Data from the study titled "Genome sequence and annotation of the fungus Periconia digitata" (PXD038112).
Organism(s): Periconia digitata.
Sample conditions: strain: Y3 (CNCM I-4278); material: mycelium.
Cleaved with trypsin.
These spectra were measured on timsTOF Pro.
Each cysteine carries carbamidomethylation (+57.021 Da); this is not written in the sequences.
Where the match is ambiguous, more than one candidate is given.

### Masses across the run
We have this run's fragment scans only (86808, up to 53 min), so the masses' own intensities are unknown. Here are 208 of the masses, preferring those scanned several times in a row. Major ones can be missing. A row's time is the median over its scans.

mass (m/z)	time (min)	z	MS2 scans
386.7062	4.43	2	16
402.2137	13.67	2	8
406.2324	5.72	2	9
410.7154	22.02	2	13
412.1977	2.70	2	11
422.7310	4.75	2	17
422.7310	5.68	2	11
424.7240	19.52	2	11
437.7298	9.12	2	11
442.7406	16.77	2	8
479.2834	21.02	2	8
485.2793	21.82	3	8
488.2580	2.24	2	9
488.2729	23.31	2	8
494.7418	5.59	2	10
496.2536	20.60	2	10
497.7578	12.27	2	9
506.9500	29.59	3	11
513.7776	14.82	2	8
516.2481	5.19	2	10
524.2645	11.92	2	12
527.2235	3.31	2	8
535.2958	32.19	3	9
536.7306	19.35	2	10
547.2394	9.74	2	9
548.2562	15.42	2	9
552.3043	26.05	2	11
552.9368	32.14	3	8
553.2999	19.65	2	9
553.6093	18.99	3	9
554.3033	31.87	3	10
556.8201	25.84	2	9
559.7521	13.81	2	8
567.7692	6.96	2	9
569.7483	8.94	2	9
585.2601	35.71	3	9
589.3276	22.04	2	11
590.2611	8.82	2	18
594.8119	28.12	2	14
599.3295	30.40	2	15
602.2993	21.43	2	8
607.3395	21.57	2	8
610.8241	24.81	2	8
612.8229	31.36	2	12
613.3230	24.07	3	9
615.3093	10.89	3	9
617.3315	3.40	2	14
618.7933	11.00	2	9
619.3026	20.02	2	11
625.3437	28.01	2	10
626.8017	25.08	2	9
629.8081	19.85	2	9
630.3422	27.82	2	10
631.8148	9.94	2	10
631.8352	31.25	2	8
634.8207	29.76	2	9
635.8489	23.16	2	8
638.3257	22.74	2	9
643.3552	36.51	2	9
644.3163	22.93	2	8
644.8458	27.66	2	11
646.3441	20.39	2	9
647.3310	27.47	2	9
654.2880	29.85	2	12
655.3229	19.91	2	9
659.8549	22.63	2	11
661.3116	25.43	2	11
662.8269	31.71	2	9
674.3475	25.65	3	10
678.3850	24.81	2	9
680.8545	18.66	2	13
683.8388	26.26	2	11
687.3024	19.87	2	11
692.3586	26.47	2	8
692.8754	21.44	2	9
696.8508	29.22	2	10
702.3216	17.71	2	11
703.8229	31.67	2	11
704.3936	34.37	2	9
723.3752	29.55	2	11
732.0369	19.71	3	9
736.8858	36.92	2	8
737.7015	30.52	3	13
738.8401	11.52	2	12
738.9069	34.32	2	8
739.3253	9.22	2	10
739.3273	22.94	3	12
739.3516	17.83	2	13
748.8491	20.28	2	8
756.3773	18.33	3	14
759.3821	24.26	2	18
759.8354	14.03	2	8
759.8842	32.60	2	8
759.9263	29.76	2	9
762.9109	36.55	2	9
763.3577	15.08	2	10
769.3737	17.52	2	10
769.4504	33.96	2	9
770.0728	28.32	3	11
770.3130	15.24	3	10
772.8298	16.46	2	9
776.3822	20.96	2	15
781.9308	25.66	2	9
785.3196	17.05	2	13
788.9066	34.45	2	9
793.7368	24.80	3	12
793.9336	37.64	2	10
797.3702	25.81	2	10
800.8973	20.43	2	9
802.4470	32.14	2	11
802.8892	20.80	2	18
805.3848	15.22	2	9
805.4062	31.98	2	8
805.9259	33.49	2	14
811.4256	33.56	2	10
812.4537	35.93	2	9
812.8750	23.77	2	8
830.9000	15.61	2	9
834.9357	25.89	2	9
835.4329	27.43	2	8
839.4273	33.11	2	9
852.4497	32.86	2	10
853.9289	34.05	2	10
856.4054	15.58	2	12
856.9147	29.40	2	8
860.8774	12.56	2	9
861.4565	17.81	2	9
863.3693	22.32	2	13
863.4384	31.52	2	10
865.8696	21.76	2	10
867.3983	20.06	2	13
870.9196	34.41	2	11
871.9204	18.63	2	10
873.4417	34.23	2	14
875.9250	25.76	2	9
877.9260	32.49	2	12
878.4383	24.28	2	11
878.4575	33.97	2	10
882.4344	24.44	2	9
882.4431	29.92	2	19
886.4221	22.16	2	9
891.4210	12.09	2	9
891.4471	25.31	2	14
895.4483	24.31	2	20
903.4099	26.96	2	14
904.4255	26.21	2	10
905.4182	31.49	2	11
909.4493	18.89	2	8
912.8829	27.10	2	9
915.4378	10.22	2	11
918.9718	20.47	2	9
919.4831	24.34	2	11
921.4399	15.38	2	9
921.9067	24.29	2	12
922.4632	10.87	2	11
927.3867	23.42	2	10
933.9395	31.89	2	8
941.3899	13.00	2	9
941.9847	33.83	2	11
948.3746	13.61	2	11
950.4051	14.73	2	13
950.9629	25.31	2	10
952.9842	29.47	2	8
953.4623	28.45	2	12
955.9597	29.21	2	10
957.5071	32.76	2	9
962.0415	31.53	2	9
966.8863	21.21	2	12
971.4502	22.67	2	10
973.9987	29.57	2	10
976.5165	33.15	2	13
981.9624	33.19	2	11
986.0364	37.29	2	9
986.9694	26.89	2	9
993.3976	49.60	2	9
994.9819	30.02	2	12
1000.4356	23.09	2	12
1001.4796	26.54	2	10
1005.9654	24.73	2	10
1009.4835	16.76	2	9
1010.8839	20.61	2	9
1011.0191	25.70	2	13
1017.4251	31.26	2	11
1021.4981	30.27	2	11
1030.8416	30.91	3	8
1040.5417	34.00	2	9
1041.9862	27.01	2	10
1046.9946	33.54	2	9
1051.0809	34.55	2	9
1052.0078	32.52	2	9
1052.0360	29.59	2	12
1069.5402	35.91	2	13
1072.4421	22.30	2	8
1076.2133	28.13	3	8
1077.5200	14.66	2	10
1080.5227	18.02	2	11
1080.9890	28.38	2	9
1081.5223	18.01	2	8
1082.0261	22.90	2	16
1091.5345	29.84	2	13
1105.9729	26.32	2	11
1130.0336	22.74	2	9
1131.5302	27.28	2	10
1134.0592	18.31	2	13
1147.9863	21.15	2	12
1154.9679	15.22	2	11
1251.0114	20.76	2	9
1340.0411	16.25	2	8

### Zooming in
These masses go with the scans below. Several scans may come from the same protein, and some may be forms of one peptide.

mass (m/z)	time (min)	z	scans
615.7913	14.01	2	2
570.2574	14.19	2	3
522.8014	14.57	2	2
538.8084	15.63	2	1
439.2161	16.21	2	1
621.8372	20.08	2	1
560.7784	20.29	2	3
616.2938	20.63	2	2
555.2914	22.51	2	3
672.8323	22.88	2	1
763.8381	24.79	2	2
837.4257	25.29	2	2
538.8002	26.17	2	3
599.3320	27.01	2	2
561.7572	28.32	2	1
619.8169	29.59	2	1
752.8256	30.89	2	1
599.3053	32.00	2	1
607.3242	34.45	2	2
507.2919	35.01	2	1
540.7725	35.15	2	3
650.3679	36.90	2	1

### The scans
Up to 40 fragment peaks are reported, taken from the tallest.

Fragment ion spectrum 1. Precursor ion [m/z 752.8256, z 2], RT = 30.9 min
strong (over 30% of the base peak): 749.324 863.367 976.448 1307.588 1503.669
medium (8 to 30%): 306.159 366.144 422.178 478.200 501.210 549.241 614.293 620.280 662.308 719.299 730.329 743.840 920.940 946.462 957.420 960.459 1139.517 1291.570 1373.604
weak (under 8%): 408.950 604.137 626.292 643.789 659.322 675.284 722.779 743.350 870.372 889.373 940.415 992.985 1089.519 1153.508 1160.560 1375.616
Peptide call: MSFYLNEAAGDMR (confident)
Protein: Carnitine O-acetyltransferase, mitochondrial (PDIGIT_LOCUS4247, A0A9W4U855)
Annotation:
m/z 306.16: y2
m/z 366.14: b3
m/z 478.20: y4
m/z 549.24: y5
m/z 620.28: y6
m/z 643.79: y11^2
m/z 743.84: parent-H2O^2
m/z 749.32: y7
m/z 863.37: y8
m/z 976.45: y9
m/z 1139.52: y10
m/z 1373.60: y12

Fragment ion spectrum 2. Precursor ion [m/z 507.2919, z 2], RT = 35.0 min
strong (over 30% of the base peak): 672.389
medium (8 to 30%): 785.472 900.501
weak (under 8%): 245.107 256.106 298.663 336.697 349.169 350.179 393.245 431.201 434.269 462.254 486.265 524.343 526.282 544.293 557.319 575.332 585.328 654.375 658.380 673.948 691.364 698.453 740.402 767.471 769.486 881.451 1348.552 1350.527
Peptide call: IDIPLLSDK (confident)
Protein: thioredoxin-dependent peroxiredoxin (PDIGIT_LOCUS9908, A0A9W4XWY9)
Annotation:
m/z 245.11: y2-NH3
m/z 336.70: y6^2
m/z 349.17: y3
m/z 393.25: y7^2
m/z 462.25: y4
m/z 526.28: int(PLLSD)
m/z 557.32: y5-H2O
m/z 575.33: y5
m/z 654.38: y6-H2O
m/z 672.39: y6
m/z 767.47: y7-H2O
m/z 785.47: y7
m/z 900.50: y8

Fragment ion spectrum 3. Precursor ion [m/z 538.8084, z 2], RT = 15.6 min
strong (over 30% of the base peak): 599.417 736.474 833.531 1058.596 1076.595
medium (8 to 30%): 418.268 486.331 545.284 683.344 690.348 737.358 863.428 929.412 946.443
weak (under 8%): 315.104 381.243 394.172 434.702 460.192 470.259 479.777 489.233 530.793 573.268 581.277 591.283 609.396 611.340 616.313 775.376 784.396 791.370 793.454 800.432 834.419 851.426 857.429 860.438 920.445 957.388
Peptide call: ENPHIVVIR (confident)
Protein: Carnitine O-acetyltransferase, mitochondrial (PDIGIT_LOCUS4247, A0A9W4U855)
Annotation:
m/z 460.19: b4-H2O
m/z 486.33: y4
m/z 573.27: b5-H2O
m/z 591.28: b5
m/z 599.42: y5
m/z 690.35: b6
m/z 736.47: y6
m/z 833.53: y7

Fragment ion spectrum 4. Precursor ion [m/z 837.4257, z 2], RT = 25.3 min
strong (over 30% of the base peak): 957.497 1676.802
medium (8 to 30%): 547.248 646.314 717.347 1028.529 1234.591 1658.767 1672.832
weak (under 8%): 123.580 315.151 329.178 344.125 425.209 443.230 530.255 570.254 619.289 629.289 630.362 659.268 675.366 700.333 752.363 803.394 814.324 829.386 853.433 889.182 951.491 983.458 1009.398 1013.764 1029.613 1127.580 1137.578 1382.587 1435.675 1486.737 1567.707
Peptide call: AVNDFVAPGGAGETLQK (probable)
Protein: Carnitine O-acetyltransferase, mitochondrial (PDIGIT_LOCUS4247, A0A9W4U855)
Annotation:
m/z 547.25: b5
m/z 629.29: b6-NH3
m/z 646.31: b6
m/z 675.37: y6
m/z 700.33: b7-NH3
m/z 717.35: b7
m/z 752.36: y15^2
m/z 853.43: b9-H2O
m/z 957.50: y10
m/z 1028.53: y11
m/z 1127.58: y12
m/z 1486.74: y15-NH3

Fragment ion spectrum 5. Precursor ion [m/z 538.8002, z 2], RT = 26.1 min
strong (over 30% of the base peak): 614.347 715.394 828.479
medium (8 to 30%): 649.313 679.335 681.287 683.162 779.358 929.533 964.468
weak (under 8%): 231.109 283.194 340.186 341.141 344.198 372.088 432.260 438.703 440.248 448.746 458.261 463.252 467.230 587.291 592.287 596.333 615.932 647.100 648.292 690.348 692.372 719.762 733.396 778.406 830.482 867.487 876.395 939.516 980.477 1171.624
Peptide call: FTITPELQK (confident)
Protein: Carnitine O-acetyltransferase, mitochondrial (PDIGIT_LOCUS4247, A0A9W4U855)
Annotation:
m/z 231.11: b2-H2O
m/z 340.19: int(PEL)
m/z 344.20: b3-H2O
m/z 463.25: b4
m/z 596.33: y5-H2O
m/z 614.35: y5
m/z 715.39: y6
m/z 828.48: y7
m/z 929.53: y8

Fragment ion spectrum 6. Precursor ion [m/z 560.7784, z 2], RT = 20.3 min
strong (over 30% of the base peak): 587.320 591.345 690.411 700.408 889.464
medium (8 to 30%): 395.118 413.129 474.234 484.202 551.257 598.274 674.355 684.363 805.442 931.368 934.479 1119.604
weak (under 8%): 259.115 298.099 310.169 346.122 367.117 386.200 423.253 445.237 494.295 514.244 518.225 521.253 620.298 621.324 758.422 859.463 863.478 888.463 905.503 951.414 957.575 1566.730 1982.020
Peptide call: EGEDVPAIYK (confident)
Protein: Carnitine O-acetyltransferase, mitochondrial (PDIGIT_LOCUS4247, A0A9W4U855)
Annotation:
m/z 298.10: b3-H2O
m/z 310.17: y2
m/z 413.13: b4-H2O
m/z 423.25: y3
m/z 445.24: int(PAIY)
m/z 494.30: y4
m/z 591.35: y5
m/z 690.41: y6
m/z 805.44: y7
m/z 934.48: y8

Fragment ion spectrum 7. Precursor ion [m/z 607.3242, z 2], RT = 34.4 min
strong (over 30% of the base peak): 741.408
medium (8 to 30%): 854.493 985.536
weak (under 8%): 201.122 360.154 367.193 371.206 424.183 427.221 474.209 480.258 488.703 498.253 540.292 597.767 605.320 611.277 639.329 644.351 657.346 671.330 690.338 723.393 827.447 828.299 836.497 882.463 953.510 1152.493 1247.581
Peptide call: DIMLPTLDAPK (confident)
Protein: Carnitine O-acetyltransferase, mitochondrial (PDIGIT_LOCUS4247, A0A9W4U855)
Annotation:
m/z 201.12: a2
m/z 360.15: b3
m/z 371.21: y7^2
m/z 498.25: int(PTLDA)
m/z 644.35: y6
m/z 671.33: b6
m/z 723.39: y7-H2O
m/z 741.41: y7
m/z 836.50: y8-H2O
m/z 854.49: y8
m/z 985.54: y9

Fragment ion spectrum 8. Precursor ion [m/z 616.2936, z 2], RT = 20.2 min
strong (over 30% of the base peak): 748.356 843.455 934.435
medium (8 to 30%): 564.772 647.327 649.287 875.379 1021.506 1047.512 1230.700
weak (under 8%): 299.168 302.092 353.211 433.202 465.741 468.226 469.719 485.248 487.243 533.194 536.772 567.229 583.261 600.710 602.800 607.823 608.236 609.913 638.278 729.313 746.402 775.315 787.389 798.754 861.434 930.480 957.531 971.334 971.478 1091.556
Peptide call: DDASPVTLEER (confident)
Protein: Carnitine O-acetyltransferase, mitochondrial (PDIGIT_LOCUS4247, A0A9W4U855)
Annotation:
m/z 302.09: b3
m/z 433.20: y3
m/z 465.74: y8^2
m/z 567.23: b6-H2O
m/z 647.33: y5
m/z 746.40: y6
m/z 843.46: y7
m/z 930.48: y8

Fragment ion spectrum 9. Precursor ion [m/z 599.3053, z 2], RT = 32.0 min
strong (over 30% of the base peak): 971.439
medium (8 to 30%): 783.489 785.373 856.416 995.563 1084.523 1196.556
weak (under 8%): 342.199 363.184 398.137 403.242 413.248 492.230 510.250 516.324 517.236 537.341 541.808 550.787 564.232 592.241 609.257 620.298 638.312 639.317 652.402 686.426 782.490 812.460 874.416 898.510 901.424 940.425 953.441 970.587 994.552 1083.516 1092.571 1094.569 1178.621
Peptide call: LIDAFQFTDK (confident)
Protein: thioredoxin-dependent peroxiredoxin (PDIGIT_LOCUS9908, A0A9W4XWY9)
Annotation:
m/z 342.20: b3
m/z 363.18: y3
m/z 510.25: y4
m/z 620.30: y5-H2O
m/z 638.31: y5
m/z 785.37: y6
m/z 856.42: y7
m/z 953.44: y8-H2O
m/z 971.44: y8
m/z 1084.52: y9

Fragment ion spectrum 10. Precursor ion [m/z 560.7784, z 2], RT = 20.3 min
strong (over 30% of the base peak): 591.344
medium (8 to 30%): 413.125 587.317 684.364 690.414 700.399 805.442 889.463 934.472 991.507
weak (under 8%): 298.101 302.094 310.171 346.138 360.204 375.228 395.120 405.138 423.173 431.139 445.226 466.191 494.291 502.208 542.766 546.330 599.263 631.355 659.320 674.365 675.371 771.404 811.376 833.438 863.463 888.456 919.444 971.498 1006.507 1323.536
Same precursor as scan 6 and at about the same time. Recurring here: scan 6's y2, y4, y5, y6, y7 and y8.
Peptide call: EGEDVPAIYK (confident)
Protein: Carnitine O-acetyltransferase, mitochondrial (PDIGIT_LOCUS4247, A0A9W4U855)
Annotation:
m/z 298.10: b3-H2O
m/z 302.09: int(GED)
m/z 310.17: y2
m/z 413.13: b4-H2O
m/z 431.14: b4
m/z 494.29: y4
m/z 591.34: y5
m/z 690.41: y6
m/z 805.44: y7
m/z 811.38: b8
m/z 934.47: y8
m/z 991.51: y9

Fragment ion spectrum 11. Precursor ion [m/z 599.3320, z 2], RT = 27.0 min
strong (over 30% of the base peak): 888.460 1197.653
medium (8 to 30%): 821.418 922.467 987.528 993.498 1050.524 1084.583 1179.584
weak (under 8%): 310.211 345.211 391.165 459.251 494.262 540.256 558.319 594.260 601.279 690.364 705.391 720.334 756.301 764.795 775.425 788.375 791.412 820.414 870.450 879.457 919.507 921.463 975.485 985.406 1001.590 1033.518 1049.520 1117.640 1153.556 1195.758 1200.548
Peptide call: LPVPTLEETAK (confident)
Protein: Carnitine O-acetyltransferase, mitochondrial (PDIGIT_LOCUS4247, A0A9W4U855)
Annotation:
m/z 310.21: b3
m/z 690.36: y6
m/z 791.41: y7
m/z 870.45: y8-H2O
m/z 888.46: y8
m/z 987.53: y9
m/z 1084.58: y10
Probably co-isolated: FGATDFVNPTK, charge 2, m/z 598.79; its peaks: y3 345.21, y4 459.25, y5 558.32, y6 705.39, y7 820.41, y8 921.46, y10 1049.52

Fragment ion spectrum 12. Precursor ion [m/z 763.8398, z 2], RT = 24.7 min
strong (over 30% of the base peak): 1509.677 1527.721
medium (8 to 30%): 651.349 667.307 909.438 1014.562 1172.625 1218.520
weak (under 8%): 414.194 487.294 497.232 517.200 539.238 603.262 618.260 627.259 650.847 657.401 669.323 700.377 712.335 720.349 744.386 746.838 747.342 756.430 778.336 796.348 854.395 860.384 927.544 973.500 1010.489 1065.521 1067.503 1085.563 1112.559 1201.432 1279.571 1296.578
Peptide call: MVDNGTLEPEYMK (confident)
Protein: Carnitine O-acetyltransferase, mitochondrial (PDIGIT_LOCUS4247, A0A9W4U855)
Annotation:
m/z 497.23: y8-NH3^2
m/z 517.20: b5
m/z 618.26: b6
m/z 667.31: y5
m/z 778.34: y6-H2O
m/z 796.35: y6
m/z 860.38: b8
m/z 909.44: y7
m/z 1010.49: y8
m/z 1067.50: y9
m/z 1279.57: y11-NH3
m/z 1296.58: y11

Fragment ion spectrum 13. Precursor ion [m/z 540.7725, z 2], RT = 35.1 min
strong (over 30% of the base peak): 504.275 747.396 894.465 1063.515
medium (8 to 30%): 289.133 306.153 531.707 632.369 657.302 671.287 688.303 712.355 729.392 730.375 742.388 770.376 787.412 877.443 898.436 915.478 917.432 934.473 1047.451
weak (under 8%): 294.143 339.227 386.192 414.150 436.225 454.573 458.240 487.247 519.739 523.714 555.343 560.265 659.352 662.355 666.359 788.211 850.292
Peptide call: WFDKPLQF (confident)
Protein: Carnitine O-acetyltransferase, mitochondrial (PDIGIT_LOCUS4247, A0A9W4U855)
Annotation:
m/z 294.14: y2
m/z 306.15: a2
m/z 458.24: b7^2
m/z 487.25: y4-NH3
m/z 504.28: y4
m/z 632.37: y5
m/z 657.30: b5-NH3
m/z 729.39: y6-H2O
m/z 730.38: y6-NH3
m/z 747.40: y6
m/z 770.38: b6-NH3
m/z 787.41: b6
m/z 877.44: y7-NH3
m/z 894.47: y7
m/z 898.44: b7-NH3
m/z 915.48: b7

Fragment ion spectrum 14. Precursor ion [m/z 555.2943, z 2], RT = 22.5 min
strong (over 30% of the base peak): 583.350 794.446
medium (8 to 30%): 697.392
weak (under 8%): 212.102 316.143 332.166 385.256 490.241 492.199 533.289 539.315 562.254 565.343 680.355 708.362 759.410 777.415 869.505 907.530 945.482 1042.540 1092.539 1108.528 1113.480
Peptide call: SDLPNPTPLR (confident)
Protein: Carnitine O-acetyltransferase, mitochondrial (PDIGIT_LOCUS4247, A0A9W4U855)
Annotation:
m/z 212.10: int(PN)
m/z 316.14: b3
m/z 385.26: y3
m/z 565.34: y5-H2O
m/z 583.35: y5
m/z 680.36: y6-NH3
m/z 697.39: y6
m/z 777.42: y7-NH3
m/z 794.45: y7
m/z 907.53: y8

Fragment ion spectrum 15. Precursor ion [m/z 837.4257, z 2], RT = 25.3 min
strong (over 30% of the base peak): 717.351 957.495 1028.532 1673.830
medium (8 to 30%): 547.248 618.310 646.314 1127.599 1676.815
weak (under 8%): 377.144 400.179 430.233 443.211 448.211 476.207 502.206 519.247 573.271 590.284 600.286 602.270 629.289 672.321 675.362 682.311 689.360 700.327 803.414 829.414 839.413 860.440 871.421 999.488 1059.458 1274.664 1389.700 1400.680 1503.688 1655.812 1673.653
The same precursor as scan 4 and at about the same time. The peaks in common include scan 4's b5, b6, b7, y6, y10, y11 and y12.
Peptide call: AVNDFVAPGGAGETLQK (confident)
Protein: Carnitine O-acetyltransferase, mitochondrial (PDIGIT_LOCUS4247, A0A9W4U855)
Annotation:
m/z 377.14: int(NDF)
m/z 400.18: b4
m/z 476.21: int(VNDF)
m/z 547.25: b5
m/z 629.29: b6-NH3
m/z 646.31: b6
m/z 675.36: y6
m/z 689.36: a7
m/z 700.33: b7-NH3
m/z 717.35: b7
m/z 803.41: y8
m/z 860.44: y9
m/z 871.42: b9
m/z 957.50: y10
m/z 999.49: b11
m/z 1028.53: y11
m/z 1127.60: y12
m/z 1274.66: y13
m/z 1389.70: y14
m/z 1673.83: parent

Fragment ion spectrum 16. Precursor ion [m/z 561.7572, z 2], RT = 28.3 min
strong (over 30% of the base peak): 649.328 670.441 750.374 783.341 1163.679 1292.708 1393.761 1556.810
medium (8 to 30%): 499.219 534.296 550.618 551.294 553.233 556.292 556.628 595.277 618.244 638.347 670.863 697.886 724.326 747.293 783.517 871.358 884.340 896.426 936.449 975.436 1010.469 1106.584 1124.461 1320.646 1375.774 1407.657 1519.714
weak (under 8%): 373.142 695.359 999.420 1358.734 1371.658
Peptide call: DAWTDVYPR (confident)
Protein: Carnitine O-acetyltransferase, mitochondrial (PDIGIT_LOCUS4247, A0A9W4U855)
Annotation:
m/z 534.30: y4
m/z 649.33: y5
m/z 750.37: y6
m/z 936.45: y7

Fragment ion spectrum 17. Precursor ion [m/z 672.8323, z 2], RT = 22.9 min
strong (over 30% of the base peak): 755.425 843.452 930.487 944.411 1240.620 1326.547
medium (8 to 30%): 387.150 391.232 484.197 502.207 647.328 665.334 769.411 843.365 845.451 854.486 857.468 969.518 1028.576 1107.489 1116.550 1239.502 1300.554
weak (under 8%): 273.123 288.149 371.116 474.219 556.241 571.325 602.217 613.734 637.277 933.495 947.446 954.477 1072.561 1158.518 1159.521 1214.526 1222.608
Relative to scan 8, the neutral mass is about 113.08 Da heavier. Shared peaks include that scan's y5, y7 and y8.
Peptide call: LDDASPVTLEER (probable)
Protein: Carnitine O-acetyltransferase, mitochondrial (PDIGIT_LOCUS4247, A0A9W4U855)
Annotation:
m/z 474.22: a5
m/z 484.20: b5-H2O
m/z 502.21: b5
m/z 647.33: y5
m/z 843.45: y7
m/z 930.49: y8
m/z 1116.55: y10
m/z 1214.53: y11-NH3

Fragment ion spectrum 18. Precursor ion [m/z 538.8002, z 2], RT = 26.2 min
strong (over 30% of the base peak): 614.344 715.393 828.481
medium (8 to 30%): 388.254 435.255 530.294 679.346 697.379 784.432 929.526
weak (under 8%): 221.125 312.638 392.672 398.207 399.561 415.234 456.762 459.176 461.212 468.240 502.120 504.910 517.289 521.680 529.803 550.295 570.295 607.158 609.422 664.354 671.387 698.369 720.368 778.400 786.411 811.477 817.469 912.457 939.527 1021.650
The same precursor as scan 5 and at about the same time. Shared peaks include scan 5's y5, y6, y7 and y8.
Peptide call: FTITPELQK (confident)
Protein: Carnitine O-acetyltransferase, mitochondrial (PDIGIT_LOCUS4247, A0A9W4U855)
Annotation:
m/z 221.13: a2
m/z 388.25: y3
m/z 456.76: y8-NH3^2
m/z 468.24: int(PELQ)
m/z 517.29: y4
m/z 529.80: parent-H2O^2
m/z 530.29: parent-NH3^2
m/z 614.34: y5
m/z 697.38: y6-H2O
m/z 698.37: y6-NH3
m/z 715.39: y6
m/z 784.43: b7-H2O
m/z 828.48: y7
m/z 929.53: y8

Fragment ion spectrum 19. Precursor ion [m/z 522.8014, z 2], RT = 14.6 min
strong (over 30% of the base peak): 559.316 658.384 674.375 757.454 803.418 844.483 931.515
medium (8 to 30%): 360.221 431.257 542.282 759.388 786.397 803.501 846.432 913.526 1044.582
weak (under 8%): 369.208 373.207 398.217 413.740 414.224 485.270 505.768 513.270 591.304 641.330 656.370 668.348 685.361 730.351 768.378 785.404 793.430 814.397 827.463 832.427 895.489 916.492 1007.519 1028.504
Peptide call: no reliable match

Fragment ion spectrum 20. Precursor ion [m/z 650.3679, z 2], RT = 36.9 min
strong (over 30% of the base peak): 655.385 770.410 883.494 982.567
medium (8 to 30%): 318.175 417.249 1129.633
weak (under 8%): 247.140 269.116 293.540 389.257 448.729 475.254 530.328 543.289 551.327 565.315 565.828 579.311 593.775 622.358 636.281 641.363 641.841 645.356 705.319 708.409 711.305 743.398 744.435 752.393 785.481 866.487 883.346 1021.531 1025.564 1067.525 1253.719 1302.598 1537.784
Peptide call: GLFVIDPNGIVR (probable)
Protein: thioredoxin-dependent peroxiredoxin (PDIGIT_LOCUS9908, A0A9W4XWY9)
Annotation:
m/z 247.14: int(FV)
m/z 318.18: b3
m/z 417.25: b4
m/z 475.25: int(FVID)
m/z 530.33: b5
m/z 565.32: y10^2
m/z 641.36: parent-H2O^2
m/z 645.36: b6
m/z 655.39: y6
m/z 752.39: y7-H2O
m/z 770.41: y7
m/z 866.49: y8-NH3
m/z 883.49: y8
m/z 982.57: y9
m/z 1129.63: y10

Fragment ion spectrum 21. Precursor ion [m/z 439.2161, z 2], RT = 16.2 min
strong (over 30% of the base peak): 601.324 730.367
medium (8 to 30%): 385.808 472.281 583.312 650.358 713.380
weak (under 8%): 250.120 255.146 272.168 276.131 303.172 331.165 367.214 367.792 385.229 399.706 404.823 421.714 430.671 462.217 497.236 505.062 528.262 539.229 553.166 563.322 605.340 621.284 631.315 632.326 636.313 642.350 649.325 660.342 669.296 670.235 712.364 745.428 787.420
Peptide call: FEESLPR (likely)
Protein: Carnitine O-acetyltransferase, mitochondrial (PDIGIT_LOCUS4247, A0A9W4U855), if the peptide is right
Annotation:
m/z 255.15: y2-NH3
m/z 272.17: y2
m/z 472.28: y4
m/z 583.31: y5-H2O
m/z 601.32: y5
m/z 712.36: y6-H2O
m/z 730.37: y6

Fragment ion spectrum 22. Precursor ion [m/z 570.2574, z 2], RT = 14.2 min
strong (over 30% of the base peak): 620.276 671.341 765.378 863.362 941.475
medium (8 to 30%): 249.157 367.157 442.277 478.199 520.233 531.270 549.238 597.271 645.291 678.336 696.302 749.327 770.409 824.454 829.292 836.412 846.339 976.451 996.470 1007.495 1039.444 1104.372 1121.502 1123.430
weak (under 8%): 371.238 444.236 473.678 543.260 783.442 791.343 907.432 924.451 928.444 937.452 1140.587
Against scan 1, the neutral mass is about 365.14 Da lighter. The peaks in common include that scan's y4, y5, y6, y7, y8 and y9.
Peptide call: YLNEAAGDMR (confident)
Protein: Carnitine O-acetyltransferase, mitochondrial (PDIGIT_LOCUS4247, A0A9W4U855)
Annotation:
m/z 249.16: a2
m/z 478.20: y4
m/z 520.23: b4
m/z 549.24: y5
m/z 620.28: y6
m/z 645.29: b6-NH3
m/z 749.33: y7
m/z 846.34: y8-NH3
m/z 863.36: y8
m/z 976.45: y9

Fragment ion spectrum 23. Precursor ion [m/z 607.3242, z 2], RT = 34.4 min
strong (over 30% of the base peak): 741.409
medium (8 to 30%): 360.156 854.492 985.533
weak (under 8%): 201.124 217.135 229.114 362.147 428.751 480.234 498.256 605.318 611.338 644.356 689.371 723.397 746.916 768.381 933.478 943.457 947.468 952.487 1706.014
The same precursor as scan 7 and at about the same time. Recurring here: that scan's b3, y6, y7, y8 and y9.
Peptide call: DIMLPTLDAPK (probable)
Protein: Carnitine O-acetyltransferase, mitochondrial (PDIGIT_LOCUS4247, A0A9W4U855)
Annotation:
m/z 201.12: a2
m/z 229.11: b2
m/z 360.16: b3
m/z 498.26: int(PTLDA)
m/z 644.36: y6
m/z 723.40: y7-H2O
m/z 741.41: y7
m/z 854.49: y8
m/z 985.53: y9

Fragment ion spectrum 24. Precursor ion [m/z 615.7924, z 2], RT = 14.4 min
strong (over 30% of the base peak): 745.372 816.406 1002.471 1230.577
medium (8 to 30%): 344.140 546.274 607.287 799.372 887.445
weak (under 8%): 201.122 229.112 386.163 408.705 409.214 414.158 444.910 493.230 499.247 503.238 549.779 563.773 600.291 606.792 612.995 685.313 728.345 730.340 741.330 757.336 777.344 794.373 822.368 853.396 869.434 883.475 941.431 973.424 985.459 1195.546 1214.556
Peptide call: DIDAAQAHFSR (confident)
Protein: Carnitine O-acetyltransferase, mitochondrial (PDIGIT_LOCUS4247, A0A9W4U855)
Annotation:
m/z 201.12: a2
m/z 344.14: b3
m/z 386.16: int(DAAQ)
m/z 408.71: y7^2
m/z 409.21: y3
m/z 493.23: y9-NH3^2
m/z 546.27: y4
m/z 600.29: y5-NH3
m/z 606.79: parent-H2O^2
m/z 607.29: parent-NH3^2
m/z 685.31: b7
m/z 728.35: y6-NH3
m/z 745.37: y6
m/z 794.37: a8
m/z 799.37: y7-NH3
m/z 816.41: y7
m/z 822.37: b8
m/z 869.43: y8-H2O
m/z 887.45: y8
m/z 985.46: y9-NH3
m/z 1002.47: y9
m/z 1230.58: parent

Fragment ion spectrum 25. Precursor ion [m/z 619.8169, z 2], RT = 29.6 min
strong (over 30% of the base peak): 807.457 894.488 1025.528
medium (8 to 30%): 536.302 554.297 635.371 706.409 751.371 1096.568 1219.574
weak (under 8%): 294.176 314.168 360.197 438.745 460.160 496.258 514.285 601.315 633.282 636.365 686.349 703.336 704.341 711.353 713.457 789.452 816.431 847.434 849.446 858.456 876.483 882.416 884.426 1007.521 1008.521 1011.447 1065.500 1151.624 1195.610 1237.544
Peptide call: AAAMSTAVLEFK (confident)
Protein: Carnitine O-acetyltransferase, mitochondrial (PDIGIT_LOCUS4247, A0A9W4U855)
Annotation:
m/z 294.18: y2
m/z 438.75: y8-H2O^2
m/z 536.30: y4
m/z 635.37: y5
m/z 703.34: b8
m/z 706.41: y6
m/z 789.45: y7-H2O
m/z 807.46: y7
m/z 816.43: b9
m/z 876.48: y8-H2O
m/z 894.49: y8
m/z 1007.52: y9-H2O
m/z 1008.52: y9-H2O iso1
m/z 1025.53: y9
m/z 1096.57: y10

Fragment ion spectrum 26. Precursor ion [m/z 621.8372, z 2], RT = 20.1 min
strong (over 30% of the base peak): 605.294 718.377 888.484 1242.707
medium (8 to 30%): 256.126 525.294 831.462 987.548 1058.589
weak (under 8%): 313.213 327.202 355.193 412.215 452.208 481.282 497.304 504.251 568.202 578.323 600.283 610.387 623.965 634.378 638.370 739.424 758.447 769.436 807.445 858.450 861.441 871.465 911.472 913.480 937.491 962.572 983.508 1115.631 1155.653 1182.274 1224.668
Peptide call: SPAVGILTSQNR (confident)
Protein: Carnitine O-acetyltransferase, mitochondrial (PDIGIT_LOCUS4247, A0A9W4U855)
Annotation:
m/z 256.13: b3
m/z 327.20: a4
m/z 355.19: b4
m/z 412.22: b5
m/z 497.30: a6
m/z 504.25: y4
m/z 525.29: b6
m/z 578.32: y11^2
m/z 605.29: y5
m/z 610.39: a7
m/z 638.37: b7
m/z 718.38: y6
m/z 739.42: b8
m/z 831.46: y7
m/z 871.47: y8-NH3
m/z 888.48: y8
m/z 937.49: b10-NH3
m/z 987.55: y9
m/z 1058.59: y10
m/z 1155.65: y11

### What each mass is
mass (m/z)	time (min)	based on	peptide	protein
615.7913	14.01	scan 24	DIDAAQAHFSR	Carnitine O-acetyltransferase, mitochondrial (A0A9W4U855)
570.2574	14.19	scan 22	YLNEAAGDMR	Carnitine O-acetyltransferase, mitochondrial (A0A9W4U855)
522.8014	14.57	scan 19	unlabelled	-
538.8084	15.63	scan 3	ENPHIVVIR	Carnitine O-acetyltransferase, mitochondrial (A0A9W4U855)
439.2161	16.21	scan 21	FEESLPR (uncertain)	Carnitine O-acetyltransferase, mitochondrial (A0A9W4U855), if the peptide is right
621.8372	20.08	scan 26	SPAVGILTSQNR	Carnitine O-acetyltransferase, mitochondrial (A0A9W4U855)
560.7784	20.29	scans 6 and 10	EGEDVPAIYK	Carnitine O-acetyltransferase, mitochondrial (A0A9W4U855)
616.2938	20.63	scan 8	DDASPVTLEER	Carnitine O-acetyltransferase, mitochondrial (A0A9W4U855)
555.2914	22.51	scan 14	SDLPNPTPLR	Carnitine O-acetyltransferase, mitochondrial (A0A9W4U855)
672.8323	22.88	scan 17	LDDASPVTLEER	Carnitine O-acetyltransferase, mitochondrial (A0A9W4U855)
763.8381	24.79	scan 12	MVDNGTLEPEYMK	Carnitine O-acetyltransferase, mitochondrial (A0A9W4U855)
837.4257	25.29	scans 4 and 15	AVNDFVAPGGAGETLQK	Carnitine O-acetyltransferase, mitochondrial (A0A9W4U855)
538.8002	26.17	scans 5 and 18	FTITPELQK	Carnitine O-acetyltransferase, mitochondrial (A0A9W4U855)
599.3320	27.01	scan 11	LPVPTLEETAK	Carnitine O-acetyltransferase, mitochondrial (A0A9W4U855)
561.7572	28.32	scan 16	DAWTDVYPR	Carnitine O-acetyltransferase, mitochondrial (A0A9W4U855)
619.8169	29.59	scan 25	AAAMSTAVLEFK	Carnitine O-acetyltransferase, mitochondrial (A0A9W4U855)
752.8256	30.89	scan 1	MSFYLNEAAGDMR	Carnitine O-acetyltransferase, mitochondrial (A0A9W4U855)
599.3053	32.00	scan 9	LIDAFQFTDK	thioredoxin-dependent peroxiredoxin (A0A9W4XWY9)
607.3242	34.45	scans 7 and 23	DIMLPTLDAPK	Carnitine O-acetyltransferase, mitochondrial (A0A9W4U855)
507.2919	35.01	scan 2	IDIPLLSDK	thioredoxin-dependent peroxiredoxin (A0A9W4XWY9)
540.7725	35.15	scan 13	WFDKPLQF	Carnitine O-acetyltransferase, mitochondrial (A0A9W4U855)
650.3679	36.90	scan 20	GLFVIDPNGIVR	thioredoxin-dependent peroxiredoxin (A0A9W4XWY9)

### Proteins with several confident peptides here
- Scans 1, 3, 4, 5, 6, 7, 8, 10, 11, 12, 13, 14, 15, 16, 17, 18, 22, 23, 24, 25 and 26: 17 peptides of Carnitine O-acetyltransferase, mitochondrial (PDIGIT_LOCUS4247, A0A9W4U855). These scans cover residues 64-74, 95-111, 165-176, 178-190, 223-231, 266-286, 310-321, 334-341, 388-417, 544-553 and 613-636 of its 639 residues. Scan 21 may belong here too.
- Scans 2, 9 and 20: 3 peptides of thioredoxin-dependent peroxiredoxin (PDIGIT_LOCUS9908, A0A9W4XWY9). These scans cover residues 104-112, 133-144 and 163-172 of its 217 residues.